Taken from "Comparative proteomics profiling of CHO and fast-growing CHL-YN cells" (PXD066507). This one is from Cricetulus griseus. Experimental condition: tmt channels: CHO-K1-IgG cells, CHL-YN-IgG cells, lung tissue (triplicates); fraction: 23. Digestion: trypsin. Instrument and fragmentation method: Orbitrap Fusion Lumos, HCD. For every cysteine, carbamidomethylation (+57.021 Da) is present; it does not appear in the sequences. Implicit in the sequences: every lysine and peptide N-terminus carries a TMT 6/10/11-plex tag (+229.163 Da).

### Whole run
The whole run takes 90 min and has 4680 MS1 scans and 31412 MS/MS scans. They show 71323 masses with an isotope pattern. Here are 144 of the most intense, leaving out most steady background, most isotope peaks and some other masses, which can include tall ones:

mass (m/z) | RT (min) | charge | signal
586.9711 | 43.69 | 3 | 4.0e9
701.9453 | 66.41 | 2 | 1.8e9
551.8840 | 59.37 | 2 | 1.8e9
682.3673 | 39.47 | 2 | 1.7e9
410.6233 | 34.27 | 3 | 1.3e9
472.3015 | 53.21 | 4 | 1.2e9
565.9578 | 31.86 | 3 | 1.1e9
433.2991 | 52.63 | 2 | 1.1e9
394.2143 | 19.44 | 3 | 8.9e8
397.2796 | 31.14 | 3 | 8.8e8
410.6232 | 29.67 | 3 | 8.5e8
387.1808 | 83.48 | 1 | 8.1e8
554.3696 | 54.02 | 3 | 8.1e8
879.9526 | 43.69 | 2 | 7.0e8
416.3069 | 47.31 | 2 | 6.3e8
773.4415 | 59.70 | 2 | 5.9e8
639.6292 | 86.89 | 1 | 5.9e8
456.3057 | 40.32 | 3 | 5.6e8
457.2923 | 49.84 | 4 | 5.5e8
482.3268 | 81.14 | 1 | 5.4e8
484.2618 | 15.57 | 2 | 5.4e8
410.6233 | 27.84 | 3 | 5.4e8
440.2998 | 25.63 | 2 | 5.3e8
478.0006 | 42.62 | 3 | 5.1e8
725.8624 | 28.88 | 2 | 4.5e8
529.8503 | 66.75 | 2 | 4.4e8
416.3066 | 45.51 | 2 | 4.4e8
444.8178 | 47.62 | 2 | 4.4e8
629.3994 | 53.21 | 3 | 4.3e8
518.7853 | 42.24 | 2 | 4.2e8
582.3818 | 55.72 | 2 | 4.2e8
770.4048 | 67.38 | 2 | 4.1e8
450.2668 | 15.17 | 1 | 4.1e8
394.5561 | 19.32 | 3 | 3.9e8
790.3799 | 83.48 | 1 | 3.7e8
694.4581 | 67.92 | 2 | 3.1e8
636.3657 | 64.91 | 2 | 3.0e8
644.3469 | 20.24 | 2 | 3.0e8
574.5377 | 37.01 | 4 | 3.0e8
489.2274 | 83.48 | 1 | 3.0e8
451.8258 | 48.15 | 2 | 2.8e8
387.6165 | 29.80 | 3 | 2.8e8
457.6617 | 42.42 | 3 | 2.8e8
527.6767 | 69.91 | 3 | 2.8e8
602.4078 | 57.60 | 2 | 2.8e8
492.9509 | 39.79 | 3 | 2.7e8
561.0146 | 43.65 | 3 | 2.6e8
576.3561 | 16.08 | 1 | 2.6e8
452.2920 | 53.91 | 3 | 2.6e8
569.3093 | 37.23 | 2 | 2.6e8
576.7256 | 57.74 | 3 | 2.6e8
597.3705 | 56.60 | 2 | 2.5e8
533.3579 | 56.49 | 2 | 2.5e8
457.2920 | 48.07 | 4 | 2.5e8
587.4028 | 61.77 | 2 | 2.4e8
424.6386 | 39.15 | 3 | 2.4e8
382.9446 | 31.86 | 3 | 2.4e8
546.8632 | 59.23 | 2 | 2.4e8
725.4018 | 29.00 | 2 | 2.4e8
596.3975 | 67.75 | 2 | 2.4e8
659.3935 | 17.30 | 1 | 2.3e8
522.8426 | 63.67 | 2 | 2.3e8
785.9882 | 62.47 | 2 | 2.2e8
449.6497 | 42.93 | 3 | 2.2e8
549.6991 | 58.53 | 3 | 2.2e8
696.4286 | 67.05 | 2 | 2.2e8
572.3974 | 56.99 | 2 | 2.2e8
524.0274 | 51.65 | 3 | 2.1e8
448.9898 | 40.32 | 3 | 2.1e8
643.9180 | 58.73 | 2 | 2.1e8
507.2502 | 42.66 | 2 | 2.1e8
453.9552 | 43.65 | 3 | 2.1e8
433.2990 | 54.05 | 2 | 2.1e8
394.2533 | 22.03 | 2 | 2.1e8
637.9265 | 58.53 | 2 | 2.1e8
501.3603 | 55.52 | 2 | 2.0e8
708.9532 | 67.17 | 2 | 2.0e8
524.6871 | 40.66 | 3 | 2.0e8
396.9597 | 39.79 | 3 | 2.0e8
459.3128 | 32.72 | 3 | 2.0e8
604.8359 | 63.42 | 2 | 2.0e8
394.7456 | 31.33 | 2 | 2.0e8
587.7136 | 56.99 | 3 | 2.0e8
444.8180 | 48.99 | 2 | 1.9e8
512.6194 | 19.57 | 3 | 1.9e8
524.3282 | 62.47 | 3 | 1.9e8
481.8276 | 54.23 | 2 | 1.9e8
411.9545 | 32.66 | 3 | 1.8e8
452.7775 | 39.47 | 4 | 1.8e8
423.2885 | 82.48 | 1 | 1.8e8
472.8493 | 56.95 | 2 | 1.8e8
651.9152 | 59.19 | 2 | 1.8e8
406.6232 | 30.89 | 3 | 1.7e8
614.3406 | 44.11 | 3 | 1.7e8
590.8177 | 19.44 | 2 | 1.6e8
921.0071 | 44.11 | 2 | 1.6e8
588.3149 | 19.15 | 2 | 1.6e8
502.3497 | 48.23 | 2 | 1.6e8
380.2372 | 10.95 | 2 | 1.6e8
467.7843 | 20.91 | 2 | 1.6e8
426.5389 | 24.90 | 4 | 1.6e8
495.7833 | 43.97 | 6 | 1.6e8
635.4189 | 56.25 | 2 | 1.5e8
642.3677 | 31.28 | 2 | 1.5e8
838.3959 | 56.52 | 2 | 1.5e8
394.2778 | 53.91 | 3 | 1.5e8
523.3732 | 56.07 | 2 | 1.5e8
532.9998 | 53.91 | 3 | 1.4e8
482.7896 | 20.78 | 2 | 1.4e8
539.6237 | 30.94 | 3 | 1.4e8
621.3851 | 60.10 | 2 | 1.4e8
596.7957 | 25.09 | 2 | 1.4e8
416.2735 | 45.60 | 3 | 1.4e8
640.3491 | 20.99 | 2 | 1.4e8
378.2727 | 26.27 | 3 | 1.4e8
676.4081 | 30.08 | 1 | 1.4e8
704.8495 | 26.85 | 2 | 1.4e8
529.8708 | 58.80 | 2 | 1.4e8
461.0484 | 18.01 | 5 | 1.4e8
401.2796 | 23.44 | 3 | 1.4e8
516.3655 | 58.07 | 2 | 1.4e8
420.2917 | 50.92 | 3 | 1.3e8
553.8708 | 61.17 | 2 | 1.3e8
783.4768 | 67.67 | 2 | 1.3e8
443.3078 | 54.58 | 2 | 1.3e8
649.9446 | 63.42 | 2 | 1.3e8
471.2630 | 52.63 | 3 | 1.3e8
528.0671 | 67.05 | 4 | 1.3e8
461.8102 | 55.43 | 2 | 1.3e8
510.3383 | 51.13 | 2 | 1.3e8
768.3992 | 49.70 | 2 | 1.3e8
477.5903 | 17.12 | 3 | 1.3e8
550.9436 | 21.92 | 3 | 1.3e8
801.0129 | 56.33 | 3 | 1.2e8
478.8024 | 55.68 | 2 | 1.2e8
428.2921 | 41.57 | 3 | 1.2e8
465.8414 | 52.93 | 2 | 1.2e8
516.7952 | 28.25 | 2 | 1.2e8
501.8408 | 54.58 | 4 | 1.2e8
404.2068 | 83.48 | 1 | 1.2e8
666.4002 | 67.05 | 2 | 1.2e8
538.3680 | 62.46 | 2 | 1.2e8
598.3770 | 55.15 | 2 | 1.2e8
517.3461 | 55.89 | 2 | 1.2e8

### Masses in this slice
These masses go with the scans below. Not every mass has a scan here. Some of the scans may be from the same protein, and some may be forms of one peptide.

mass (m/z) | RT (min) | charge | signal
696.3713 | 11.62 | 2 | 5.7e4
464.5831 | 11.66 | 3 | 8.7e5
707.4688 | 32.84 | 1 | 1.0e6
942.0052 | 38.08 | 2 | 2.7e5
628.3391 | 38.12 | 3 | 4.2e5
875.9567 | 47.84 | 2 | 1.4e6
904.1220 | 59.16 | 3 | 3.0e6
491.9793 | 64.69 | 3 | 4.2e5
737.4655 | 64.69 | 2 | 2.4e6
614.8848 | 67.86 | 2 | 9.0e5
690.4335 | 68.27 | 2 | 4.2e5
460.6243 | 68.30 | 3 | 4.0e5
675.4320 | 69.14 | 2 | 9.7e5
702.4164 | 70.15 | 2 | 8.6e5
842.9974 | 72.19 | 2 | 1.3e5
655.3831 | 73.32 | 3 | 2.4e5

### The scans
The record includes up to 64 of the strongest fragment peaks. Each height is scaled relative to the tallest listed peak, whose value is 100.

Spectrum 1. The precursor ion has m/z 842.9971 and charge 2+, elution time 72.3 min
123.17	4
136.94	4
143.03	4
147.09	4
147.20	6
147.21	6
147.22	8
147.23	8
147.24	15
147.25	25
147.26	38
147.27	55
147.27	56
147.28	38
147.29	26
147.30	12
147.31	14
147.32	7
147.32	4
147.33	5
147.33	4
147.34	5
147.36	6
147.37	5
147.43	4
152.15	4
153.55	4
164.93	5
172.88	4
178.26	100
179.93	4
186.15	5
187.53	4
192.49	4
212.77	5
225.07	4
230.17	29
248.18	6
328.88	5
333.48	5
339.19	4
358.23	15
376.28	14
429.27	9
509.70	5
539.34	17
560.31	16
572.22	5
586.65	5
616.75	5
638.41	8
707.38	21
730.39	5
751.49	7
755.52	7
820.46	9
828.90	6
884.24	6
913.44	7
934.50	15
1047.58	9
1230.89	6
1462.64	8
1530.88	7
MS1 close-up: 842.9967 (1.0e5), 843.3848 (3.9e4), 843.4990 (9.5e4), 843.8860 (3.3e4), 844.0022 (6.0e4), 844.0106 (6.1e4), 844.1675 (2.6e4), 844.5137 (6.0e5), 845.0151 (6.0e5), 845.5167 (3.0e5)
Assignments:
376.28  y1
539.34  y2
638.41  y3
751.49  y4
358.23  b1
429.27  b2
560.31  b3
707.38  b4
820.46  b5
934.50  b6
1047.58  b7
230.17  cleaved tag
Peptide call: QAMFLNLVYK (99%)
Source protein: CCAAT/enhancer-binding protein zeta (Cebpz, G3HX93)

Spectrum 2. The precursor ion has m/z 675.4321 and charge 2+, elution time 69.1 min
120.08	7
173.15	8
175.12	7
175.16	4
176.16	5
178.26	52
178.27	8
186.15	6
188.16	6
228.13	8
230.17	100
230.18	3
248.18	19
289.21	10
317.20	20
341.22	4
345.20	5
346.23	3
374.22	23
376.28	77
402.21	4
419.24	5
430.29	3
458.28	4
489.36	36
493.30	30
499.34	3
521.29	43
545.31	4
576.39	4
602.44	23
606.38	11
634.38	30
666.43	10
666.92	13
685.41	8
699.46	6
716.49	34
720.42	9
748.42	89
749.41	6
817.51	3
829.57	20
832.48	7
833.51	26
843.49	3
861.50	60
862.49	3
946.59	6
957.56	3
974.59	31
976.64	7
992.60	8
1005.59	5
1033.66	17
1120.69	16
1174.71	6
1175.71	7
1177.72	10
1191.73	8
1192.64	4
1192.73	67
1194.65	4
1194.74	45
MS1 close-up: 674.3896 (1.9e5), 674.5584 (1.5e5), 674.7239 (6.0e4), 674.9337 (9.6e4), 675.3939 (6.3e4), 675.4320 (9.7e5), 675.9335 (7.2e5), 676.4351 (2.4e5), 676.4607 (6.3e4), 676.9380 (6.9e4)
Assignments:
376.28  y1
489.36  y2
602.44  y3
716.49  y4
829.57  y5
976.64  y6
1033.66  y7
317.20  b1
374.22  b2
521.29  b3
634.38  b4
748.42  b5
861.50  b6
974.59  b7
699.46  y4-NH3
843.49  b6-H2O
957.56  b7-NH3
289.21  a1
346.23  a2
493.30  a3
606.38  a4
720.42  a5
833.51  a6
946.59  a7
666.43  precursor-H2O++
666.92  precursor-NH3++
228.13  internal LN
341.22  internal LNL
120.08  immonium F
230.17  cleaved tag
Peptide call: SGFLNLIK (99%)
Source protein: Leucine-rich repeat-containing protein 16A (I79_008723, G3HDV7)

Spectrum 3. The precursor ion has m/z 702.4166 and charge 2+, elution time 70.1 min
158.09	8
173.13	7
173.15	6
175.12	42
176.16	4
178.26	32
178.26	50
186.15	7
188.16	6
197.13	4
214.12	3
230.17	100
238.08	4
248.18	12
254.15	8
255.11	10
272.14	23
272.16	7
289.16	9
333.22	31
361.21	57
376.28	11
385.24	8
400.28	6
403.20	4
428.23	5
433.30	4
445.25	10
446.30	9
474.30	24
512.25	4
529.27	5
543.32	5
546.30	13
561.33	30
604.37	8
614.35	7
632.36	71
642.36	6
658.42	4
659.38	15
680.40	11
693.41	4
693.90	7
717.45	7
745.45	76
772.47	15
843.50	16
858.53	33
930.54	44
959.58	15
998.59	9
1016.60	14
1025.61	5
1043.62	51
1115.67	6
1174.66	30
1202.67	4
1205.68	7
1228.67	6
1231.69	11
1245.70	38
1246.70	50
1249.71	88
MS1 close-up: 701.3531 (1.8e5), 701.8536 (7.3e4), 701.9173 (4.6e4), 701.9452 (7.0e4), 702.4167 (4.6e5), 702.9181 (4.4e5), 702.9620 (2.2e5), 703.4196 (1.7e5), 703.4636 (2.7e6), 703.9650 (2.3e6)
Assignments:
175.12  y1
289.16  y2
445.25  y4
546.30  y5
659.38  y6
772.47  y7
843.50  y8
930.54  y9
1043.62  y10
361.21  b1
474.30  b2
561.33  b3
632.36  b4
745.45  b5
858.53  b6
959.58  b7
1016.60  b8
1115.67  b9
158.09  y1-NH3
272.14  y2-NH3
428.23  y4-NH3
529.27  y5-NH3
642.36  y6-NH3
1025.61  y10-H2O
543.32  b3-H2O
614.35  b4-H2O
998.59  b8-H2O
333.22  a1
446.30  a2
604.37  a4
717.45  a5
693.41  precursor-H2O++
693.90  precursor-NH3++
214.12  internal VN
254.15  internal LSA-H2O
272.16  internal LSA
385.24  internal LSAI
230.17  cleaved tag
Peptide call: MLSAILTGVNR (99%)
Source protein: CCAAT/enhancer-binding protein zeta (Cebpz, G3HX93)

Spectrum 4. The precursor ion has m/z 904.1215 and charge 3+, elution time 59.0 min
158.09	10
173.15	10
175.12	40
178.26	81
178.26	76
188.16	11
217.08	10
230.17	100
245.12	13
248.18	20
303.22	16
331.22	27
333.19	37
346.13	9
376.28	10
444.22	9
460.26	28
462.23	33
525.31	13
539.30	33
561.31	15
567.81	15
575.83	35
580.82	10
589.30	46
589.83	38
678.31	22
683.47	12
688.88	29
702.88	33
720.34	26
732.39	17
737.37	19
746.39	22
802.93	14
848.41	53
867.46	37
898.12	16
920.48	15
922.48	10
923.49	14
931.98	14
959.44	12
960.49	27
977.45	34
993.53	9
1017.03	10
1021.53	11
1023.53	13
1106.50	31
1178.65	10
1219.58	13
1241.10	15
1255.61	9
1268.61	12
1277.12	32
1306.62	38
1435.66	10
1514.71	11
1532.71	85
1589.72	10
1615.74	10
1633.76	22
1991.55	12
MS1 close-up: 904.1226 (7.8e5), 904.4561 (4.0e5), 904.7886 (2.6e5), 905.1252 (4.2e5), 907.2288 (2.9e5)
Assignments:
175.12  y1
333.19  y3
462.23  y4
678.31  y6
848.41  y8
977.45  y9
1106.50  y10
1219.58  y11
1306.62  y12
1435.66  y13
1532.71  y14
1633.76  y15
331.22  b1
460.26  b2
589.30  b3
720.34  b4
539.30  b5++
1178.65  b6
589.83  b6++
702.88  b8++
746.39  b9++
802.93  b10++
867.46  b11++
931.98  b12++
960.49  b13++
1017.03  b14++
1268.61  b19++
158.09  y1-NH3
245.12  y2-NH3
444.22  y4-H2O
959.44  y9-H2O
1514.71  y14-H2O
1615.74  y15-H2O
580.82  b6-H2O++
303.22  a1
561.31  a3
898.12  precursor-H2O+++
217.08  internal ES
346.13  internal SEE
230.17  cleaved tag
Peptide call: TEEMKTPESLEEGLSEEASR (99%)
Source protein: Leucine-rich repeat-containing protein 16A (I79_008723, G3HDV7)

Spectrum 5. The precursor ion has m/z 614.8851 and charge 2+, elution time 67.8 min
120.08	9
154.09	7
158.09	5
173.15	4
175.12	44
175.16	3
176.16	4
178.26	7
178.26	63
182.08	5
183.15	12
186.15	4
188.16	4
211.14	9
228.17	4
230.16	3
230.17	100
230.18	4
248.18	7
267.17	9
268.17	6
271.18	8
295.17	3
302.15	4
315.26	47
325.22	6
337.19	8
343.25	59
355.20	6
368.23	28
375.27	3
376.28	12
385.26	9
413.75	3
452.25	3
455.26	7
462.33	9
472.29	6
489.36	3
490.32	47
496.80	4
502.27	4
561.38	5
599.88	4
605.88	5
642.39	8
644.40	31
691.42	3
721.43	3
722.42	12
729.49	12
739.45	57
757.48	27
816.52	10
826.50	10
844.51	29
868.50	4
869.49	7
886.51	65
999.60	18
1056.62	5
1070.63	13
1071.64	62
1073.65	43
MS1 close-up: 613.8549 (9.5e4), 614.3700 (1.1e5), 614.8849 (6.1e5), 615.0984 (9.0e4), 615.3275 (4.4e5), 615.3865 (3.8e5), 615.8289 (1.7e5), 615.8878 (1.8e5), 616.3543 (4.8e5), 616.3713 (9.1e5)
Assignments:
175.12  y1
385.26  y3
472.29  y4
642.39  y6
739.45  y7
886.51  y8
343.25  b1
490.32  b2
644.40  b4
757.48  b5
844.51  b6
158.09  y1-NH3
271.18  y2-NH3
368.23  y3-NH3
455.26  y4-NH3
721.43  y7-H2O
722.42  y7-NH3
868.50  y8-H2O
869.49  y8-NH3
826.50  b6-H2O
315.26  a1
462.33  a2
729.49  a5
816.52  a6
605.88  precursor-H2O++
183.15  internal PL-CO
211.14  internal PL
268.17  internal PGL
302.15  internal FPG
355.20  internal PGLS
452.25  internal PGLSP
120.08  immonium F
230.17  cleaved tag
Peptide call: IFPGLSPLR (99%)
Source protein: Leucine-rich repeat-containing protein 16A (I79_008723, G3HDV7)

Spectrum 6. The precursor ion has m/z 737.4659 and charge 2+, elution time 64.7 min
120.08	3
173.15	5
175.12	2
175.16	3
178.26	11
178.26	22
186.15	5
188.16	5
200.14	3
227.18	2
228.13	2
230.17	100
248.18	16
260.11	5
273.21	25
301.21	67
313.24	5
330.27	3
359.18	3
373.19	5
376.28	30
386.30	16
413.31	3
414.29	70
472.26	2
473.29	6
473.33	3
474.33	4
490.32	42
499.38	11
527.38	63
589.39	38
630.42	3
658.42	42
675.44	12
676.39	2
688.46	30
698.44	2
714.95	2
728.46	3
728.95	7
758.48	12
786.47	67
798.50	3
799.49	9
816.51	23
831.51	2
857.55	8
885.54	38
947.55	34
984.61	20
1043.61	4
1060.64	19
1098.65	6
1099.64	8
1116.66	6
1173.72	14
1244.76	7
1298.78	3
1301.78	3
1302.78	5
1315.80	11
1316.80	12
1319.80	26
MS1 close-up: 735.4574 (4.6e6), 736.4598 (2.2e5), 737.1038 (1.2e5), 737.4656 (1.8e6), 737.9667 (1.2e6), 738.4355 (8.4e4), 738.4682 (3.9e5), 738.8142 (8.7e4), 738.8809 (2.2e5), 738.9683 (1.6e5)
Assignments:
376.28  y1
490.32  y2
589.39  y3
688.46  y4
816.51  y5
947.55  y6
1060.64  y7
1173.72  y8
301.21  b1
414.29  b2
527.38  b3
658.42  b4
786.47  b5
885.54  b6
984.61  b7
1098.65  b8
473.29  y2-NH3
799.49  y5-NH3
1043.61  y7-NH3
273.21  a1
386.30  a2
499.38  a3
630.42  a4
758.48  a5
857.55  a6
728.46  precursor-H2O++
728.95  precursor-NH3++
200.14  internal QV-CO
227.18  internal LL
228.13  internal QV
260.11  internal MQ
359.18  internal MQV
373.19  internal LMQ
472.26  internal LMQV
230.17  cleaved tag
Peptide call: ALLMQVVNK (99%)
Source protein: CCAAT/enhancer-binding protein zeta (Cebpz, G3HX93)

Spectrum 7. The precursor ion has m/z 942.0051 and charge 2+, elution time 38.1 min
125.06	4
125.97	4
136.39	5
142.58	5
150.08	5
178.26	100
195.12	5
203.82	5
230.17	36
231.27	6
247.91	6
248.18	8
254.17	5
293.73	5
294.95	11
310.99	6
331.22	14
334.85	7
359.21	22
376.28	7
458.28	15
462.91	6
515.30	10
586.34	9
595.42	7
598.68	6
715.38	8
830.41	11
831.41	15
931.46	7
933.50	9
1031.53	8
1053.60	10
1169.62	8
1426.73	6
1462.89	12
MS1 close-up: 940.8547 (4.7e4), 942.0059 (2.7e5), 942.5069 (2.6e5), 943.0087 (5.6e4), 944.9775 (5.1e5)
Assignments:
376.28  y1
1053.60  y8
359.21  b1
458.28  b2
515.30  b3
586.34  b4
715.38  b5
830.41  b6
931.46  b7
331.22  a1
933.50  precursor-NH3++
230.17  cleaved tag
Peptide call: EVGAEDTVTTSSTK (99%)
Source protein: CCAAT/enhancer-binding protein zeta (Cebpz, G3HX93)

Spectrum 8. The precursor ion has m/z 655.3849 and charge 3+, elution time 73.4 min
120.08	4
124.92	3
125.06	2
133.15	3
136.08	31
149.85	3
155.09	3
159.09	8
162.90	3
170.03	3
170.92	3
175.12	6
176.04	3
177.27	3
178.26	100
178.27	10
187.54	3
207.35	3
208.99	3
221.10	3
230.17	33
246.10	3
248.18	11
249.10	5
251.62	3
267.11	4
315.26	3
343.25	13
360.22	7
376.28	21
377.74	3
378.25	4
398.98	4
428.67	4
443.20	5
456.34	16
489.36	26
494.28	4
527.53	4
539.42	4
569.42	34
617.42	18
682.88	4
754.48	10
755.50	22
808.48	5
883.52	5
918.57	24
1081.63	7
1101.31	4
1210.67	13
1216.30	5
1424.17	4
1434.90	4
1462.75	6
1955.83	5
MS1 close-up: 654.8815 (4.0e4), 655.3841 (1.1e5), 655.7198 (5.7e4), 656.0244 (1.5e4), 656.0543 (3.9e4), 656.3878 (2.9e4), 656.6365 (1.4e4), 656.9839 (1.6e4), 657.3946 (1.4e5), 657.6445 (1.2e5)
Assignments:
376.28  y1
489.36  y2
617.42  y3
754.48  y4
377.74  y4++
883.52  y5
343.25  b1
456.34  b2
569.42  b3
755.50  b4
918.57  b5
1081.63  b6
1210.67  b7
315.26  a1
249.10  internal EH-H2O
267.11  internal EH
136.08  immonium Y
159.09  immonium W
230.17  cleaved tag
Peptide call: LILWYYEHQLK (99%)
Source protein: CCAAT/enhancer-binding protein zeta (Cebpz, G3HX93)

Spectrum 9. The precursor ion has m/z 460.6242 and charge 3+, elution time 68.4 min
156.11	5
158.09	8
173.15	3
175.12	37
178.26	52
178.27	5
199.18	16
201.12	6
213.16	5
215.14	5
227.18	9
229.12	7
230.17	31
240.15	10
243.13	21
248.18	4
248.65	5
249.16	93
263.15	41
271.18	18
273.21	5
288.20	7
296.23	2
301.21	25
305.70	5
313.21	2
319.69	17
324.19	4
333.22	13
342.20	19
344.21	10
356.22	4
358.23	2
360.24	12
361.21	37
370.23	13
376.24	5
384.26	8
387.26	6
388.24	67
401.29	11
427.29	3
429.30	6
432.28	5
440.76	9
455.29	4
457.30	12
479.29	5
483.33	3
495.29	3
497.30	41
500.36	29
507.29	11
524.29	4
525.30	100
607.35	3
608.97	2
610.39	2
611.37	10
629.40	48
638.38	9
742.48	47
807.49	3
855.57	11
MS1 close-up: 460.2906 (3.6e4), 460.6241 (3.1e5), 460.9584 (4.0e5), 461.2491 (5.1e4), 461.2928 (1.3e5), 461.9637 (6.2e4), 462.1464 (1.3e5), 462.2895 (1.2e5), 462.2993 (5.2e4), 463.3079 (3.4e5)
Assignments:
175.12  y1
288.20  y2
401.29  y3
500.36  y4
629.40  y5
742.48  y6
855.57  y7
301.21  b1
388.24  b2
525.30  b3
263.15  b3++
638.38  b4
319.69  b4++
376.24  b5++
440.76  b6++
158.09  y1-NH3
271.18  y2-NH3
384.26  y3-NH3
483.33  y4-NH3
370.23  b2-H2O
507.29  b3-H2O
273.21  a1
360.24  a2
497.30  a3
610.39  a4
199.18  internal LL-CO
201.12  internal EV-CO
213.16  internal VL
215.14  internal LE-CO
227.18  internal LL
229.12  internal EV
243.13  internal LE
324.19  internal LEV-H2O
342.20  internal LEV
356.22  internal LLE
455.29  internal LLEV
230.17  cleaved tag
Peptide call: ASHLLEVLLR (99%)
Source protein: CCAAT/enhancer-binding protein zeta (Cebpz, G3HX93)

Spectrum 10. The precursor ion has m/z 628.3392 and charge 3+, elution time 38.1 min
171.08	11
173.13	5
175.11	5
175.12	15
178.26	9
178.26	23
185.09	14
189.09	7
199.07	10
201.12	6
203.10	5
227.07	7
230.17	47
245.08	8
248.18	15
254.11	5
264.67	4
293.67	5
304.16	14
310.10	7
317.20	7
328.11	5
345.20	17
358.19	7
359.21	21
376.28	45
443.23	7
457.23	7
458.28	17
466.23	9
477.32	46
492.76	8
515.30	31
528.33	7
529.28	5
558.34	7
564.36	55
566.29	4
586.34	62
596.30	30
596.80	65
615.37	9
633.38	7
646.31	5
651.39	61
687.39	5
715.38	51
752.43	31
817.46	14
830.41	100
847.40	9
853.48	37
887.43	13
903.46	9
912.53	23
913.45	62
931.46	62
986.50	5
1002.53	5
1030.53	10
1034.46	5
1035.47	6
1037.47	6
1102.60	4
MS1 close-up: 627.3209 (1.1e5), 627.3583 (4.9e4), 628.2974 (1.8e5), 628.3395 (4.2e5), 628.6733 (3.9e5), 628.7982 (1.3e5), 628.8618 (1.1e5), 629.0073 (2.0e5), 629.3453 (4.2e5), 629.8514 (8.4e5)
The same neutral mass as scan 7, at another charge and at about the same time. Shared peaks include that scan's b1, b2, b3, b4, b5, b6, b7 and y1.
Assignments:
376.28  y1
477.32  y2
564.36  y3
651.39  y4
752.43  y5
853.48  y6
359.21  b1
458.28  b2
515.30  b3
586.34  b4
715.38  b5
830.41  b6
931.46  b7
1030.53  b8
633.38  y4-H2O
913.45  b7-H2O
558.34  a4
687.39  a5
903.46  a7
1002.53  a8
171.08  internal TS-H2O
173.13  internal TV-CO
175.11  internal TT-CO
185.09  internal TT-H2O
189.09  internal TS
201.12  internal TV
203.10  internal TT
227.07  internal ED-H2O
245.08  internal ED
230.17  cleaved tag
Peptide call: EVGAEDTVTTSSTK (99%)
Source protein: CCAAT/enhancer-binding protein zeta (Cebpz, G3HX93)

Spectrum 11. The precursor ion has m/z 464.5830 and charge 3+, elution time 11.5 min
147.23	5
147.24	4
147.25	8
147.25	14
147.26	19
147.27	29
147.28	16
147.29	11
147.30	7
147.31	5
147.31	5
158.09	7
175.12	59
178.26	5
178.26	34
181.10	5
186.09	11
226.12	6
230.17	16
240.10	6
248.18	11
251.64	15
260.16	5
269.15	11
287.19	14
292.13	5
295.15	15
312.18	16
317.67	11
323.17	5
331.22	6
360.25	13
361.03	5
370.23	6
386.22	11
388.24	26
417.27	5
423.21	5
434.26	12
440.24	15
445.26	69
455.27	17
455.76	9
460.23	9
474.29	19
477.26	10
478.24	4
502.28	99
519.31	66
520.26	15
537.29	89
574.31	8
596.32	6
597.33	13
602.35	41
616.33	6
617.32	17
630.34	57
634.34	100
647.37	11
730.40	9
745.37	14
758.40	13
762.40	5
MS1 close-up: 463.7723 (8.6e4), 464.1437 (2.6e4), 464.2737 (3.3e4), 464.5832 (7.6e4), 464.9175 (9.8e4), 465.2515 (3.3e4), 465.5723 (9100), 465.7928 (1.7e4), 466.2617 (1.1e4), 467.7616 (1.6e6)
Assignments:
175.12  y1
312.18  y2
440.24  y3
537.29  y4
269.15  y4++
634.34  y5
317.67  y5++
762.40  y6
287.19  b1
388.24  b2
445.26  b3
502.28  b4
630.34  b5
758.40  b6
158.09  y1-NH3
295.15  y2-NH3
423.21  y3-NH3
520.26  y4-NH3
617.32  y5-NH3
745.37  y6-NH3
370.23  b2-H2O
360.25  a2
417.27  a3
474.29  a4
602.35  a5
730.40  a6
186.09  internal GQ
226.12  internal QP
323.17  internal QPP
460.23  internal PPQH
230.17  cleaved tag
Peptide call: GTGGQQPPQHR (99%)
Source protein: Neurabin-2 isoform X2 (LOC100761853, A0A9J7JX30)

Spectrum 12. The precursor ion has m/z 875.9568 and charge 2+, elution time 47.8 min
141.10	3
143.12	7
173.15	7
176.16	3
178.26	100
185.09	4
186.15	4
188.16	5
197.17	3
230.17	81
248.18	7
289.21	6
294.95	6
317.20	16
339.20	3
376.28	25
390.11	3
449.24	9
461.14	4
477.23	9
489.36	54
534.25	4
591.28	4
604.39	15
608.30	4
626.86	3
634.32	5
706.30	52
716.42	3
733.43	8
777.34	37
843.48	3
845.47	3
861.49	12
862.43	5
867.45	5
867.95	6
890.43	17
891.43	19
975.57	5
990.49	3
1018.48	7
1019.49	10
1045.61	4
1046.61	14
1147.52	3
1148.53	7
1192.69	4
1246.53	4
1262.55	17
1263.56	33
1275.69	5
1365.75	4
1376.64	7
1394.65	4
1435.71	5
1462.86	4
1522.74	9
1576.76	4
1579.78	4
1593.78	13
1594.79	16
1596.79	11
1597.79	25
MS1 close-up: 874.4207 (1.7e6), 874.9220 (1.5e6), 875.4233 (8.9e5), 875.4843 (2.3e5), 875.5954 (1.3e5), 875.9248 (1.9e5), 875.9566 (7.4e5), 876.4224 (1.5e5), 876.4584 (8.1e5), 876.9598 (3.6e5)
Assignments:
376.28  y1
489.36  y2
604.39  y3
733.43  y4
861.49  y5
1045.61  y7
317.20  b1
477.23  b2
534.25  b3
591.28  b4
706.30  b5
777.34  b6
890.43  b7
1018.48  b8
1147.52  b9
1262.55  b10
843.48  y5-H2O
289.21  a1
449.24  a2
862.43  a7
990.49  a8
867.45  precursor-NH3++
390.11  internal CGGD
230.17  cleaved tag
867.95  precursor-NH3++ iso1
891.43  b7 iso1
Peptide call: SCGGDAIQEDLK (99%)
Source protein: Leucine-rich repeat-containing protein 16A (I79_008723, G3HDV7)

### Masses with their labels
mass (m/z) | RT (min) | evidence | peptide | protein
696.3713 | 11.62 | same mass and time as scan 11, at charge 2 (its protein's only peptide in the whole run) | GTGGQQPPQHR | Neurabin-2 isoform X2 (A0A9J7JX30) (rests on one peptide)
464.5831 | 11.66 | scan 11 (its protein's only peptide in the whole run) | GTGGQQPPQHR | Neurabin-2 isoform X2 (A0A9J7JX30) (rests on one peptide)
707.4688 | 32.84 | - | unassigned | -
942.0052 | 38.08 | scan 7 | EVGAEDTVTTSSTK | Cebpz
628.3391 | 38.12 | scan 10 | EVGAEDTVTTSSTK | Cebpz
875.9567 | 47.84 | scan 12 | SCGGDAIQEDLK | Leucine-rich repeat-containing protein 16A (G3HDV7)
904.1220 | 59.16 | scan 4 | TEEMKTPESLEEGLSEEASR | Leucine-rich repeat-containing protein 16A (G3HDV7)
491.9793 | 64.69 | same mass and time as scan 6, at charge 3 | ALLMQVVNK | Cebpz
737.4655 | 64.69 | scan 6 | ALLMQVVNK | Cebpz
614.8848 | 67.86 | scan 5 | IFPGLSPLR | Leucine-rich repeat-containing protein 16A (G3HDV7)
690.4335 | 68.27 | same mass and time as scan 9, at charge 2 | ASHLLEVLLR | Cebpz
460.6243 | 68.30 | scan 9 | ASHLLEVLLR | Cebpz
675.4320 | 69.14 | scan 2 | SGFLNLIK | Leucine-rich repeat-containing protein 16A (G3HDV7)
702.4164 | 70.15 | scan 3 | MLSAILTGVNR | Cebpz
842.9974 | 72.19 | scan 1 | QAMFLNLVYK | Cebpz
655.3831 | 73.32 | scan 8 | LILWYYEHQLK | Cebpz

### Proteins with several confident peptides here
- Scans 1, 3, 6, 7, 8, 9 and 10: 6 peptides of CCAAT/enhancer-binding protein zeta (Cebpz, G3HX93). These scans cover residues 329-339, 381-389, 401-410, 481-491, 562-571 and 659-672 of its 1051 residues.
- Scans 2, 4, 5 and 12: 4 peptides of Leucine-rich repeat-containing protein 16A (I79_008723, G3HDV7). These scans cover residues 117-125, 707-718, 1066-1073 and 1121-1140 of its 1449 residues.